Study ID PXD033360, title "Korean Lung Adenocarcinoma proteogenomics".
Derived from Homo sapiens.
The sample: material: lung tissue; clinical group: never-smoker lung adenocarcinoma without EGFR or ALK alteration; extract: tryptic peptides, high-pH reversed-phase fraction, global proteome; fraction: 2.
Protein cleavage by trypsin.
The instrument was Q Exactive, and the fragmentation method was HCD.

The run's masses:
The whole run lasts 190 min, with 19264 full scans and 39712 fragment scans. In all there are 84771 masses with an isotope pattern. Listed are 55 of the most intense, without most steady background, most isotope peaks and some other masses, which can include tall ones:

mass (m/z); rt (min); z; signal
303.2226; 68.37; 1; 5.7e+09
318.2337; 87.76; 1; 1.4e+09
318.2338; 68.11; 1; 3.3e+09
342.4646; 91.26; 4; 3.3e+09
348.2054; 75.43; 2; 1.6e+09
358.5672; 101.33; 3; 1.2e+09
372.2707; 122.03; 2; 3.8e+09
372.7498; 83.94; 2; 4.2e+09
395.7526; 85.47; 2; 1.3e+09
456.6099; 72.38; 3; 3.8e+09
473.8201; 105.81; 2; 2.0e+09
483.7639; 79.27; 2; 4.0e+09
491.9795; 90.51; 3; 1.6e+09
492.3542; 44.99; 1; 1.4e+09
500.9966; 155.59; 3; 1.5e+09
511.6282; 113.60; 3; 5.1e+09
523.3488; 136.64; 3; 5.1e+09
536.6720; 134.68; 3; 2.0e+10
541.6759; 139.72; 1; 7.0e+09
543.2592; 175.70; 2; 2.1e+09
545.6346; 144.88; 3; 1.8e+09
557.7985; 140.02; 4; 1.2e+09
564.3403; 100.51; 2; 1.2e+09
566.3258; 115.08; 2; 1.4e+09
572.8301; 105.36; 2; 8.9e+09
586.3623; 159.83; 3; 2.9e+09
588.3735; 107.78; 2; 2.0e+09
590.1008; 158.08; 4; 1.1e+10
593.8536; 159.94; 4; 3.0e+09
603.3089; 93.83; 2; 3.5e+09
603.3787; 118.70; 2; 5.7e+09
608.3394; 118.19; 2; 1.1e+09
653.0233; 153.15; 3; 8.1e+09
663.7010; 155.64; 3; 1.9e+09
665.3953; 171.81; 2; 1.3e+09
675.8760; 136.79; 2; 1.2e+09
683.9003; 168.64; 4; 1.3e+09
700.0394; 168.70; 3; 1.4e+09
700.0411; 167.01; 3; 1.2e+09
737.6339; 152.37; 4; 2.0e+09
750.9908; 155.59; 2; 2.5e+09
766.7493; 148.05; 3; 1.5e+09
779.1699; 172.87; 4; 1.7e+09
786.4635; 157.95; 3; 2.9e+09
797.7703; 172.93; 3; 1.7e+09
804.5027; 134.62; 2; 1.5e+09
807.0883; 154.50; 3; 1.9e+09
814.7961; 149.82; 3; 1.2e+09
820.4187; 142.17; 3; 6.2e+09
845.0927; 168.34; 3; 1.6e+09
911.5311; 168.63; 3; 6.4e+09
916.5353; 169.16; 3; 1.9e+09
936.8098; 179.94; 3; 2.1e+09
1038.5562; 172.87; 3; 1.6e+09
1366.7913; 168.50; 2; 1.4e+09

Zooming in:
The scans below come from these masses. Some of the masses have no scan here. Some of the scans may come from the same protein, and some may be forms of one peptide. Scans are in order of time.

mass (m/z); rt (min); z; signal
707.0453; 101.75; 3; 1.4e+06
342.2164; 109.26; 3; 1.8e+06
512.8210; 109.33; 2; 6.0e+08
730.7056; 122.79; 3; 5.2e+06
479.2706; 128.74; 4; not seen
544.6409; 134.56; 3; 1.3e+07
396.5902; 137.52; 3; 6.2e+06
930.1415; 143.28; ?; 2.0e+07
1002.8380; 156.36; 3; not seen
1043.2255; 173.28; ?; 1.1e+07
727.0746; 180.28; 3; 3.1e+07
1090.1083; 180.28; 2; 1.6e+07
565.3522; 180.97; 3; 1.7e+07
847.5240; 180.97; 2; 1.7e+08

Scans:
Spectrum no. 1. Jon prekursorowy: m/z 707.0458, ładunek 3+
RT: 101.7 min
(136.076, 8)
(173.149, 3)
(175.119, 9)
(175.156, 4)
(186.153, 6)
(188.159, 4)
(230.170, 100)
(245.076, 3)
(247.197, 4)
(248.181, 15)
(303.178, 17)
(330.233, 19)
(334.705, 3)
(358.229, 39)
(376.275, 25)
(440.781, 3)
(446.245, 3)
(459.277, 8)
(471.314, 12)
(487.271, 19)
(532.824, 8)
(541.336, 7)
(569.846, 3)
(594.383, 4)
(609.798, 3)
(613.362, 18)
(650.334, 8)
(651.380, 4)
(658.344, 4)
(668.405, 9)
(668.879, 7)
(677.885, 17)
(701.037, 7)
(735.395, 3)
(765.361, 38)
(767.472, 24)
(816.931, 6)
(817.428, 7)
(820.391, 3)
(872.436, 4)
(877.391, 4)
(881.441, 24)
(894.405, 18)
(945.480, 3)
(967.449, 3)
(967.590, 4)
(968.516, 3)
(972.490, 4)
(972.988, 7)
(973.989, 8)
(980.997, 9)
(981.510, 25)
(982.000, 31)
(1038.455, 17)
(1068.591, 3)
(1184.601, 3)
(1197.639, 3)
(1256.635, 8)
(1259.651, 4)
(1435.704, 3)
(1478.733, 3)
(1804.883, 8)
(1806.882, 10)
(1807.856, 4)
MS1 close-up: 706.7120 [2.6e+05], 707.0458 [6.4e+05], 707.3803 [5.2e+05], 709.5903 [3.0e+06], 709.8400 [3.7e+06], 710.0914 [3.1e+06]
Annotated peaks:
y1+ 376.28
y7++ 541.34
y8++ 569.85
y9++ 613.36
y10++ 677.89
y11++ 735.40
y12++ 816.93
b1+ 358.23
b2+ 487.27
b3+ 650.33
b4+ 765.36
b5+ 894.41
b7+ 1038.46
y3-NH3+ 668.41
y3-NH3++ 334.71
y4-NH3+ 767.47
y5-NH3++ 440.78
y6-NH3+ 967.59
y7-NH3++ 532.82
y10-H2O++ 668.88
a1+ 330.23
a2+ 459.28
parent-H2O+++ 701.04
internal DE 245.08
immonium Y 136.08
cleaved tag 230.17
y12++ 13C 817.43
Peptide call: [TMT6plex]-QEYDESGPSIVH[Oxidation]RK[TMT6plex], 0.65; [TMT6plex]-QEYDESGP[Oxidation]SIVHRK[TMT6plex], 0.05; another sequence or form, 0.30
Too few site-determining ions to place the modification firmly.
From: Actin, cytoplasmic 1 (ACTB, P60709) (or a close relative), if the peptide is right

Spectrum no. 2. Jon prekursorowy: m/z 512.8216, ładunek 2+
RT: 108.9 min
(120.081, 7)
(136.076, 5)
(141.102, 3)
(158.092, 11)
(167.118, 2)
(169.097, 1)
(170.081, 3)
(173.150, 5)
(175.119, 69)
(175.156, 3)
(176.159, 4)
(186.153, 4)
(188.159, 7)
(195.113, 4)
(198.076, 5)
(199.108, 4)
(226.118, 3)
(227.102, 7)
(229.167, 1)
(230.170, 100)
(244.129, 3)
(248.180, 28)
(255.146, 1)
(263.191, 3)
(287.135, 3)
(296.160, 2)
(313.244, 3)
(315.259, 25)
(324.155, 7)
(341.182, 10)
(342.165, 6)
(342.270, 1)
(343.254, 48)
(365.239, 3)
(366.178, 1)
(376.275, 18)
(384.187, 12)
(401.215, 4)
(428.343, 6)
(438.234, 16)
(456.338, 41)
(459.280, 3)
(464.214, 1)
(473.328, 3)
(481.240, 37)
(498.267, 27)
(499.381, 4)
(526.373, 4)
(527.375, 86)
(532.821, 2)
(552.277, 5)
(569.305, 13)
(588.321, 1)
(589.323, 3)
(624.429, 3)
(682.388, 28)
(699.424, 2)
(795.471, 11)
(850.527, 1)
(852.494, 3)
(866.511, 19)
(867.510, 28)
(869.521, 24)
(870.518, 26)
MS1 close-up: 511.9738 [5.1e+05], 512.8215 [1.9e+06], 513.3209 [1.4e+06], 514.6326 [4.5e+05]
Annotated peaks:
y1+ 175.12
y3+ 401.22
y4+ 498.27
y5+ 569.31
y6+ 682.39
b1+ 343.25
b2+ 456.34
b3+ 527.38
b4+ 624.43
b6+ 850.53
y1-NH3+ 158.09
y2-NH3+ 287.14
y3-NH3+ 384.19
y4-NH3+ 481.24
y5-NH3+ 552.28
a1+ 315.26
a2+ 428.34
a3+ 499.38
internal AP-CO 141.10
internal PP-CO 167.12
internal AP 169.10
internal PP 195.11
internal PE-CO 199.11
internal PE 227.10
internal PPE 324.16
cleaved tag 230.17
Peptide call: [TMT6plex]-IIAPPER, 0.95
From: Actin, cytoplasmic 1 (ACTB, P60709) (or a close relative)

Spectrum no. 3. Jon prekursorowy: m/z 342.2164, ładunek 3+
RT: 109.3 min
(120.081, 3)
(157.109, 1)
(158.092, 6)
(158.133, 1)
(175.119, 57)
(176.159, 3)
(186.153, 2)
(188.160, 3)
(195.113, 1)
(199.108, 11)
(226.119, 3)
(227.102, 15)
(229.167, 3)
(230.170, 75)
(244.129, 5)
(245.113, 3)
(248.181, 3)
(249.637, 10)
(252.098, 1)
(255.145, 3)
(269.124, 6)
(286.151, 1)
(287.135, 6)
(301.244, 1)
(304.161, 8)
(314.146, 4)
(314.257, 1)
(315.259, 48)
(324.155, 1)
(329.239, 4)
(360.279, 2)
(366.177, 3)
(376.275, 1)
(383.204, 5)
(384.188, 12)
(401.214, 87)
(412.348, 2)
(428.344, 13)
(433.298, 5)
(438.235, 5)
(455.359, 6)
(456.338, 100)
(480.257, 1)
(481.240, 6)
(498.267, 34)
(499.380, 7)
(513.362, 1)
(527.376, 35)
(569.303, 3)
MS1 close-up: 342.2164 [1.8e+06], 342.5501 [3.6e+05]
The same neutral mass as scan 2, at another charge and at about the same time. The peaks in common include scan 2's b2+, b3+, y1+, y3+, y4+ and y5+.
Annotated peaks:
y1+ 175.12
y2+ 304.16
y3+ 401.21
y4+ 498.27
y4++ 249.64
y5+ 569.30
b2+ 456.34
b3+ 527.38
y1-H2O+ 157.11
y1-NH3+ 158.09
y2-H2O+ 286.15
y2-NH3+ 287.14
y3-H2O+ 383.20
y3-NH3+ 384.19
y4-H2O+ 480.26
y4-NH3+ 481.24
a1+ 315.26
a2+ 428.34
a3+ 499.38
internal PP 195.11
internal PE-CO 199.11
internal PE 227.10
internal PPE 324.16
cleaved tag 230.17
Peptide call: [TMT6plex]-IIAPPER, 0.99
From: Actin, cytoplasmic 1 (ACTB, P60709) (or a close relative)

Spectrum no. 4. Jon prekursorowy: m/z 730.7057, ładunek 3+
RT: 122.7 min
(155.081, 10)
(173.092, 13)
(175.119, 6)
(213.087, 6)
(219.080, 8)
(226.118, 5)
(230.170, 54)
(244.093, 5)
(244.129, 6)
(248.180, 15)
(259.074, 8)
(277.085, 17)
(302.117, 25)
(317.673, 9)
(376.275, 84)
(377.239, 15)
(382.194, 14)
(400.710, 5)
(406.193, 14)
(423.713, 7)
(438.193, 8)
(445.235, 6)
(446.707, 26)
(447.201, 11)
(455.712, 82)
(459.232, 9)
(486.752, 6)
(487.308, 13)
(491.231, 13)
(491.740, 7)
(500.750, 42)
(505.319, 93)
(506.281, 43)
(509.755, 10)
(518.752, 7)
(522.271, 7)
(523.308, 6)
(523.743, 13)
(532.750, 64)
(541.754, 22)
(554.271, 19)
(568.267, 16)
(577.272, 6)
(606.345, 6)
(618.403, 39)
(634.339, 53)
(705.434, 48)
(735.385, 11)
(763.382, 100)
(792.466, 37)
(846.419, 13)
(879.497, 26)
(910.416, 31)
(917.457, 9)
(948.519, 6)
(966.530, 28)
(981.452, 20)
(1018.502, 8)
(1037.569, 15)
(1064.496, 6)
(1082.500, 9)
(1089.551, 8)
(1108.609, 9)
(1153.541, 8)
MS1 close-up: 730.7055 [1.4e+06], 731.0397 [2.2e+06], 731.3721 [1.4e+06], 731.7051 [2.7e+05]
Annotated peaks:
y1+ 376.28
y2+ 505.32
y3+ 618.40
y4+ 705.43
y5+ 792.47
y6+ 879.50
y7+ 966.53
y8+ 1037.57
y9+ 1108.61
b1+ 377.24
b2+ 506.28
b3+ 634.34
b4+ 763.38
b5+ 910.42
b6+ 981.45
b7+ 1082.50
b8+ 1153.54
y2-H2O+ 487.31
y7-H2O+ 948.52
b5-CH4SO+ 846.42
b6-CH4SO+ 917.46
b7-CH4SO+ 1018.50
b7-H2O+ 1064.50
a3+ 606.35
a4+ 735.39
internal AT-H2O 155.08
internal AT 173.09
internal M[Oxidation]A 219.08
internal ATA-H2O 226.12
internal ATA 244.13
internal EM[Oxidation]-H2O 259.07
internal EM[Oxidation] 277.09
cleaved tag 230.17
Peptide call: [TMT6plex]-FEQEM[Oxidation]ATAASSSSLEK[TMT6plex], 0.99
From: Actin, cytoplasmic 1 (ACTB, P60709) (or a close relative)

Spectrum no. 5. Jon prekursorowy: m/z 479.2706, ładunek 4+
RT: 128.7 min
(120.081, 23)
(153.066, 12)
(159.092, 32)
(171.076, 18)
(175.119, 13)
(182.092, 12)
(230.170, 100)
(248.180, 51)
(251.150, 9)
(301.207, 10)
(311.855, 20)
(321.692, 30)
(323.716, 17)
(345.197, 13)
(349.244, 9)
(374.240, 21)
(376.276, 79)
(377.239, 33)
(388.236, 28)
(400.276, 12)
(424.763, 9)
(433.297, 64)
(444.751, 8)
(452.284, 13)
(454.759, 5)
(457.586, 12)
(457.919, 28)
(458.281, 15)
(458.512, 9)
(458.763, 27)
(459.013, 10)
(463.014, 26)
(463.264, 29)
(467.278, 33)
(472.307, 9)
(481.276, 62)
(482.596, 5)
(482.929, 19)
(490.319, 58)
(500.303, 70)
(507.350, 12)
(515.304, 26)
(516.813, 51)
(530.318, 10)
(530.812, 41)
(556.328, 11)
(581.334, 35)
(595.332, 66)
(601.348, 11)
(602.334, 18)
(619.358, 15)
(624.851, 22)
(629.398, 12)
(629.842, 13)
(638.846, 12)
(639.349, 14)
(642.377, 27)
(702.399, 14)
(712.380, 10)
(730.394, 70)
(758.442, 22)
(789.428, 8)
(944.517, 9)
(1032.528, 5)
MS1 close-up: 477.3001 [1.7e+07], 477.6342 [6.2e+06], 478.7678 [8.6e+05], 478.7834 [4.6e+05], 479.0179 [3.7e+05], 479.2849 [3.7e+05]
Annotated peaks:
y1+ 376.28
y2+ 433.30
b1+ 377.24
b2+ 490.32
b3++ 323.72
b4++ 388.24
b5++ 481.28
b6++ 530.81
b7++ 595.33
b8++ 638.85
y6-CH4SO+ 789.43
b2-H2O+ 472.31
b3-NH3+ 629.40
b4-NH3+ 758.44
b5-NH3+ 944.52
b8-H2O++ 629.84
a1+ 349.24
parent-CH4SO++++ 463.01
immonium F 120.08
immonium W 159.09
cleaved tag 230.17
parent-CH4SO++++ 13C 463.26
b8++ 13C 639.35
Peptide call: [TMT6plex]-FLREWVESM[Oxidation]GGK[TMT6plex] picked at isotope +1, 0.90
From: Hsc70-interacting protein (ST13, P50502) (or a close relative)

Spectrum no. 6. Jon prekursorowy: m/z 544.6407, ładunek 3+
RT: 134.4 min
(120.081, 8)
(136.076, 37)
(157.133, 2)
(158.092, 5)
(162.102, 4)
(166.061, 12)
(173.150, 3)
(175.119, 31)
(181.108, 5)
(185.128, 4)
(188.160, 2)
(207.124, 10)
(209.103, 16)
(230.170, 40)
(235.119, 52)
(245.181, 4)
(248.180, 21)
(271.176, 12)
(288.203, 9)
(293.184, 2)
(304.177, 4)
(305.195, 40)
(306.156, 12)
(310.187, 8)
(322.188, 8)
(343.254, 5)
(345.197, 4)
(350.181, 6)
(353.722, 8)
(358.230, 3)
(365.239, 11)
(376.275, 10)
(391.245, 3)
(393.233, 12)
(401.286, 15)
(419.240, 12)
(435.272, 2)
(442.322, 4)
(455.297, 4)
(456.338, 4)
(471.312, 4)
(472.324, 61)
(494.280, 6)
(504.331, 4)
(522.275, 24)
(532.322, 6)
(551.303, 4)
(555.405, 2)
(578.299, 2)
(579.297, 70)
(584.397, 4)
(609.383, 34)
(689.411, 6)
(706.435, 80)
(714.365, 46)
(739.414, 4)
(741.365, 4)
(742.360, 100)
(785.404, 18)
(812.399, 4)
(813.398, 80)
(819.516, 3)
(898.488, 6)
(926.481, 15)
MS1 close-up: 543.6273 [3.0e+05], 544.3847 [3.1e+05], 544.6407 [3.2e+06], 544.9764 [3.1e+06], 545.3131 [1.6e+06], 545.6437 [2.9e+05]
Annotated peaks:
y1+ 175.12
y2+ 288.20
y3+ 401.29
y4+ 472.32
y5+ 609.38
y5++ 305.20
y6+ 706.44
y6++ 353.72
y7+ 819.52
b1+ 393.23
b2+ 522.28
b3+ 579.30
b4+ 742.36
b5+ 813.40
b6+ 926.48
y1-NH3+ 158.09
y2-NH3+ 271.18
y4-NH3+ 455.30
y6-NH3+ 689.41
a1+ 365.24
a2+ 494.28
a3+ 551.30
a4+ 714.37
a5+ 785.40
a6+ 898.49
internal AL-CO 157.13
internal HA-CO 181.11
internal AL 185.13
internal PH-CO 207.12
internal HA 209.10
internal PH 235.12
internal PHA 306.16
internal HAI 322.19
internal ALPH 419.24
internal HAIL 435.27
internal PHAIL 532.32
immonium Y 136.08
cleaved tag 230.17
Peptide call: [TMT6plex]-YEGYALPHAILR, 0.99
From: Actin, cytoplasmic 1 (ACTB, P60709) (or a close relative)

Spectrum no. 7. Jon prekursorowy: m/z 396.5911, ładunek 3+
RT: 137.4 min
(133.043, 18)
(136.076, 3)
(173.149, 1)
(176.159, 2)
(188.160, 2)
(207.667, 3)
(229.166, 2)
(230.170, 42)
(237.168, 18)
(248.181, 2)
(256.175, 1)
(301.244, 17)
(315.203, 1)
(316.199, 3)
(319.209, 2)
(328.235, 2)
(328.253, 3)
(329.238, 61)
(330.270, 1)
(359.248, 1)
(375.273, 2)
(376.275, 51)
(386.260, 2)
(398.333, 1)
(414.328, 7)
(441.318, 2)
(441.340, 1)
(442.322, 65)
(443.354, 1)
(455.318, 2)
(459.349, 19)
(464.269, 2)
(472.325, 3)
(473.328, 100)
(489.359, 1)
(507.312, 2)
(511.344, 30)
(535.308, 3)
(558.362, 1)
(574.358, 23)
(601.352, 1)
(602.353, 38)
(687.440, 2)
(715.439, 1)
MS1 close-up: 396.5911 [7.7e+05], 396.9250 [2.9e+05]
Annotated peaks: -
Peptide call: not identified

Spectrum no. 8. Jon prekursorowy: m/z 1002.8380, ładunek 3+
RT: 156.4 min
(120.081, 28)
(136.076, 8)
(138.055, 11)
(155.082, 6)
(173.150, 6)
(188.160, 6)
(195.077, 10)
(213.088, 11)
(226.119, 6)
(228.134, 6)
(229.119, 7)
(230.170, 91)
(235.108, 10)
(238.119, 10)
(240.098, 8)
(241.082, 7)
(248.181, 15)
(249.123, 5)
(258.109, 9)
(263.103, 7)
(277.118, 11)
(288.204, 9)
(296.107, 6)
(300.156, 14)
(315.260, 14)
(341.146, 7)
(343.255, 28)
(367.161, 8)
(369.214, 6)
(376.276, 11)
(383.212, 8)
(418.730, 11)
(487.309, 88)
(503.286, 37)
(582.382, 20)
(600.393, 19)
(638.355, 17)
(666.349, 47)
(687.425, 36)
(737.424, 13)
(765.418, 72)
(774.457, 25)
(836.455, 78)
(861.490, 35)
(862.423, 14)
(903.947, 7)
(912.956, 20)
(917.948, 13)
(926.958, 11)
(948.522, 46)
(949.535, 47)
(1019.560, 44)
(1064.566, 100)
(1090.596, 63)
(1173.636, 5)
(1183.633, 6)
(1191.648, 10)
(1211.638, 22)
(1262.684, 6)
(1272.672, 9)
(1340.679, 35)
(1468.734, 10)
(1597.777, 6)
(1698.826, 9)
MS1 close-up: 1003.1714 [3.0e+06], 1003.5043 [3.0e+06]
Annotated peaks:
y1+ 376.28
y2+ 487.31
y3+ 600.39
y4+ 687.43
y5+ 774.46
y6+ 861.49
y7+ 948.52
y8+ 1019.56
y9+ 1090.60
y10+ 1191.65
y11+ 1262.68
b1+ 343.26
b2+ 503.29
b3+ 666.35
b4+ 765.42
b5+ 836.46
b6+ 949.54
b7+ 1064.57
b8+ 1211.64
b9+ 1340.68
b10+ 1468.73
b11+ 1597.78
y3-H2O+ 582.38
y10-H2O+ 1173.64
a1+ 315.26
a3+ 638.36
a4+ 737.42
a8+ 1183.63
internal LD 229.12
internal DF-CO 235.11
internal EQ-H2O 240.10
internal FE-CO 249.12
internal EQ 258.11
internal DF 263.10
internal FE 277.12
internal ALD 300.16
immonium F 120.08
immonium Y 136.08
cleaved tag 230.17
Peptide call: [TMT6plex]-LC[Carbamidomethyl]YVALDFEQEM[Oxidation]ATAASSSSLE[Dehydrated]K[TMT6plex], 0.90
From: Actin, cytoplasmic 1 (ACTB, P60709) (or a close relative)

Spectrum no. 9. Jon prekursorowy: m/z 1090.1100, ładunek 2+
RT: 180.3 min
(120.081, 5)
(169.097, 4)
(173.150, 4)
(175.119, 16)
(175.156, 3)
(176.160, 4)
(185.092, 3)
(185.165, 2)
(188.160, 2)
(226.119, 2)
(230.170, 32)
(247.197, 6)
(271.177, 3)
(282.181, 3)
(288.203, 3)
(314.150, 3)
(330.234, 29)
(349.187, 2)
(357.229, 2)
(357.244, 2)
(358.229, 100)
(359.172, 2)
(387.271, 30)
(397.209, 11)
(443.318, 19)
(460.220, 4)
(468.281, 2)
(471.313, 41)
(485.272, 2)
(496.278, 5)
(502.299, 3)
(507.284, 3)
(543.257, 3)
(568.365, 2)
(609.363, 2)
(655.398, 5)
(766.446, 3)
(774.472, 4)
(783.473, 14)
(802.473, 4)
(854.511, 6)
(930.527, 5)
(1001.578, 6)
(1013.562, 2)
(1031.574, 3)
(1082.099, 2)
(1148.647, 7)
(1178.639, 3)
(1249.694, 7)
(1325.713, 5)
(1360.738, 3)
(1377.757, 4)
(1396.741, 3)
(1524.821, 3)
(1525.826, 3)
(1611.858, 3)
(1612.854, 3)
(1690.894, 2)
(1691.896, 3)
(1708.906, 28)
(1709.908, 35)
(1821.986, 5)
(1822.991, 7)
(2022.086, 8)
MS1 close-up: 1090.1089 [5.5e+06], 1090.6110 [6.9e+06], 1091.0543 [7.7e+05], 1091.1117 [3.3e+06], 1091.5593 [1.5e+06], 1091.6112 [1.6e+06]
Annotated peaks:
y1+ 175.12
y2+ 288.20
y3+ 387.27
y4+ 502.30
y7+ 783.47
y8+ 854.51
y9+ 1001.58
y10+ 1148.65
y11+ 1249.69
y12+ 1377.76
y13+ 1524.82
y14+ 1611.86
y15+ 1708.91
y16+ 1821.99
b1+ 358.23
b2+ 471.31
b3+ 568.37
b4+ 655.40
b5+ 802.47
b6+ 930.53
b7+ 1031.57
b8+ 1178.64
b9+ 1325.71
b10+ 1396.74
y2-NH3+ 271.18
y4-NH3+ 485.27
y7-NH3+ 766.45
y12-NH3+ 1360.74
y15-H2O+ 1690.89
b7-H2O+ 1013.56
a1+ 330.23
a2+ 443.32
a5+ 774.47
internal AP 169.10
internal PS 185.09
internal PAL 282.18
internal PALD 397.21
internal PSFQ 460.22
internal PALDV 496.28
internal PALDVI 609.36
immonium F 120.08
cleaved tag 230.17
y13+ 13C 1525.83
y14+ 13C 1612.85
y15-H2O+ 13C 1691.90
y15+ 13C 1709.91
y16+ 13C 1822.99
Peptide call: [TMT6plex]-QLPSFQTFFAPALDVIR, 0.99
From: Endothelial cell-selective adhesion molecule (ESAM, Q96AP7)

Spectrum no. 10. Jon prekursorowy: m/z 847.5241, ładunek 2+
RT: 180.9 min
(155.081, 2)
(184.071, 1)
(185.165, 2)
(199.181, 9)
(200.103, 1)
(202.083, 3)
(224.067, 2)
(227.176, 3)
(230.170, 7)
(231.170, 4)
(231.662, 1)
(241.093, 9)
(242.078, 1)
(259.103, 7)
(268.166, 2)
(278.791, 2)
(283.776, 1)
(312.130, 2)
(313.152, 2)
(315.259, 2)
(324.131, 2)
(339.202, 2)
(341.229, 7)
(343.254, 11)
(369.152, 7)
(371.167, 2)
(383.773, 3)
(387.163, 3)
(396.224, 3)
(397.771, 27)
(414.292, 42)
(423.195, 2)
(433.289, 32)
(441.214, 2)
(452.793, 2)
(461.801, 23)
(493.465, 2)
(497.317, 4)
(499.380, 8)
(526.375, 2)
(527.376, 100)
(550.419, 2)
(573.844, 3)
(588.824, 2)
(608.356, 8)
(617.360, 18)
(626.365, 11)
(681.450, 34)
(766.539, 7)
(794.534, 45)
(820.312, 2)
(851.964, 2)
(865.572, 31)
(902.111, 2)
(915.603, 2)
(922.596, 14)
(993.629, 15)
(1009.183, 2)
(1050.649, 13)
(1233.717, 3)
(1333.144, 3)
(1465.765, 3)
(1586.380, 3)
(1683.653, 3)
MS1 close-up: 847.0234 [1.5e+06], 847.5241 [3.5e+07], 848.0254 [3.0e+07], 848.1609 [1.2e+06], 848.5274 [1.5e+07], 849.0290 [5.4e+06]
Annotated peaks:
y2+ 231.17
b1+ 343.25
b2+ 414.29
b3+ 527.38
b5+ 681.45
b6+ 794.53
b7+ 865.57
b8+ 922.60
b9+ 993.63
b10+ 1050.65
b12-H2O+ 1233.72
a1+ 315.26
a3+ 499.38
a6+ 766.54
internal PG 155.08
internal NS-H2O 184.07
internal LL-CO 199.18
internal AGA 200.10
internal NS 202.08
internal LL 227.18
internal GNS-H2O 241.09
internal GNS 259.10
internal IPG 268.17
internal AIPG 339.20
internal PGLAG 396.22
cleaved tag 230.17
Peptide call: [TMT6plex]-IAIPGLAGAGNSVLLV, 0.99
From: Polypyrimidine tract-binding protein 1 (PTBP1, P26599)

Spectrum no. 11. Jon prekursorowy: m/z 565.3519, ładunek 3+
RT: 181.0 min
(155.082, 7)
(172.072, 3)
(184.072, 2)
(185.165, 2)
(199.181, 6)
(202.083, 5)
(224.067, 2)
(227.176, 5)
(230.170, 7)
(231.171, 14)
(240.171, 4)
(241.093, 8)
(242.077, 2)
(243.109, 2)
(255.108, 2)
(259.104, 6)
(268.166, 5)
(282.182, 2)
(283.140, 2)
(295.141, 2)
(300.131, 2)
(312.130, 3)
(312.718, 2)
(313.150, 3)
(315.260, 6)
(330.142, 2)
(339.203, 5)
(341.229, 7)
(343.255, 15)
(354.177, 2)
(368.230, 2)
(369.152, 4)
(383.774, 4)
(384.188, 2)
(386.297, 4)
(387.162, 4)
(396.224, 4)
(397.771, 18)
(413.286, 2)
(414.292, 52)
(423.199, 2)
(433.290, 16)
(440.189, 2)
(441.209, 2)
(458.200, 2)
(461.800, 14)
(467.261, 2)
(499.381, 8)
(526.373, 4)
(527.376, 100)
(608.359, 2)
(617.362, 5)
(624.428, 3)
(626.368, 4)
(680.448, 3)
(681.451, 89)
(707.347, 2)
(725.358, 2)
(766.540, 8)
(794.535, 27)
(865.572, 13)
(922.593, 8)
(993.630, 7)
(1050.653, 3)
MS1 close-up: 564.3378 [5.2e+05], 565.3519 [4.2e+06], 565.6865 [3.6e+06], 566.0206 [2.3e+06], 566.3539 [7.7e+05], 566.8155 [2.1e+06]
Same neutral mass as scan 10, in a different charge state and at about the same time. Recurring here: that scan's b3+, b5+, b6+, b7+, b8+, b9+, b10+ and y2+.
Annotated peaks:
y2+ 231.17
b1+ 343.26
b2+ 414.29
b3+ 527.38
b4+ 624.43
b5+ 681.45
b6+ 794.54
b7+ 865.57
b8+ 922.59
b9+ 993.63
b10+ 1050.65
a1+ 315.26
a2+ 386.30
a3+ 499.38
a6+ 766.54
internal PG 155.08
internal GN 172.07
internal NS-H2O 184.07
internal LL-CO 199.18
internal NS 202.08
internal LL 227.18
internal GNS-H2O 241.09
internal AGN 243.11
internal GNS 259.10
internal IPG 268.17
internal AIP 282.18
internal GAGN 300.13
internal AGNS 330.14
internal AIPG 339.20
internal PGLAG 396.22
internal PGLAGA 467.26
cleaved tag 230.17
Peptide call: [TMT6plex]-IAIPGLAGAGNSVLLV, 0.99
From: Polypyrimidine tract-binding protein 1 (PTBP1, P26599)

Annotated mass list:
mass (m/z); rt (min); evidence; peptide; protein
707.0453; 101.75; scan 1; [TMT6plex]-QEYDESGPSIVH[Oxidation]RK[TMT6plex] (uncertain); ACTB (or a close relative), if the peptide is right
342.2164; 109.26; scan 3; [TMT6plex]-IIAPPER; ACTB (or a close relative)
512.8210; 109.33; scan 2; [TMT6plex]-IIAPPER; ACTB (or a close relative)
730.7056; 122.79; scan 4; [TMT6plex]-FEQEM[Oxidation]ATAASSSSLEK[TMT6plex]; ACTB (or a close relative)
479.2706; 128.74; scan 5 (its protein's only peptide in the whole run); [TMT6plex]-FLREWVESM[Oxidation]GGK[TMT6plex] picked at isotope +1; ST13 (or a close relative) (rests on one peptide)
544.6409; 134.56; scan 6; [TMT6plex]-YEGYALPHAILR; ACTB (or a close relative)
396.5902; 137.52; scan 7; unknown; -
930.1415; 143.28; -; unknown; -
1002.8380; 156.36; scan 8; [TMT6plex]-LC[Carbamidomethyl]YVALDFEQEM[Oxidation]ATAASSSSLE[Dehydrated]K[TMT6plex]; ACTB (or a close relative)
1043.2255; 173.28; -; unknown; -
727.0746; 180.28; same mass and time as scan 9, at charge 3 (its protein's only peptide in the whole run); [TMT6plex]-QLPSFQTFFAPALDVIR; ESAM (rests on one peptide)
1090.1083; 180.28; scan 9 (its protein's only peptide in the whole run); [TMT6plex]-QLPSFQTFFAPALDVIR; ESAM (rests on one peptide)
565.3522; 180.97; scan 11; [TMT6plex]-IAIPGLAGAGNSVLLV; PTBP1
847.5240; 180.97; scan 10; [TMT6plex]-IAIPGLAGAGNSVLLV; PTBP1

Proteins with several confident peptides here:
- Scans 2, 3, 4, 6 and 8: 4 peptides of Actin, cytoplasmic 1 (ACTB, P60709). These scans cover residues 166-177, 216-238 and 329-335 of its 375 residues. Each could also come from a close relative. Scan 1 may belong here too.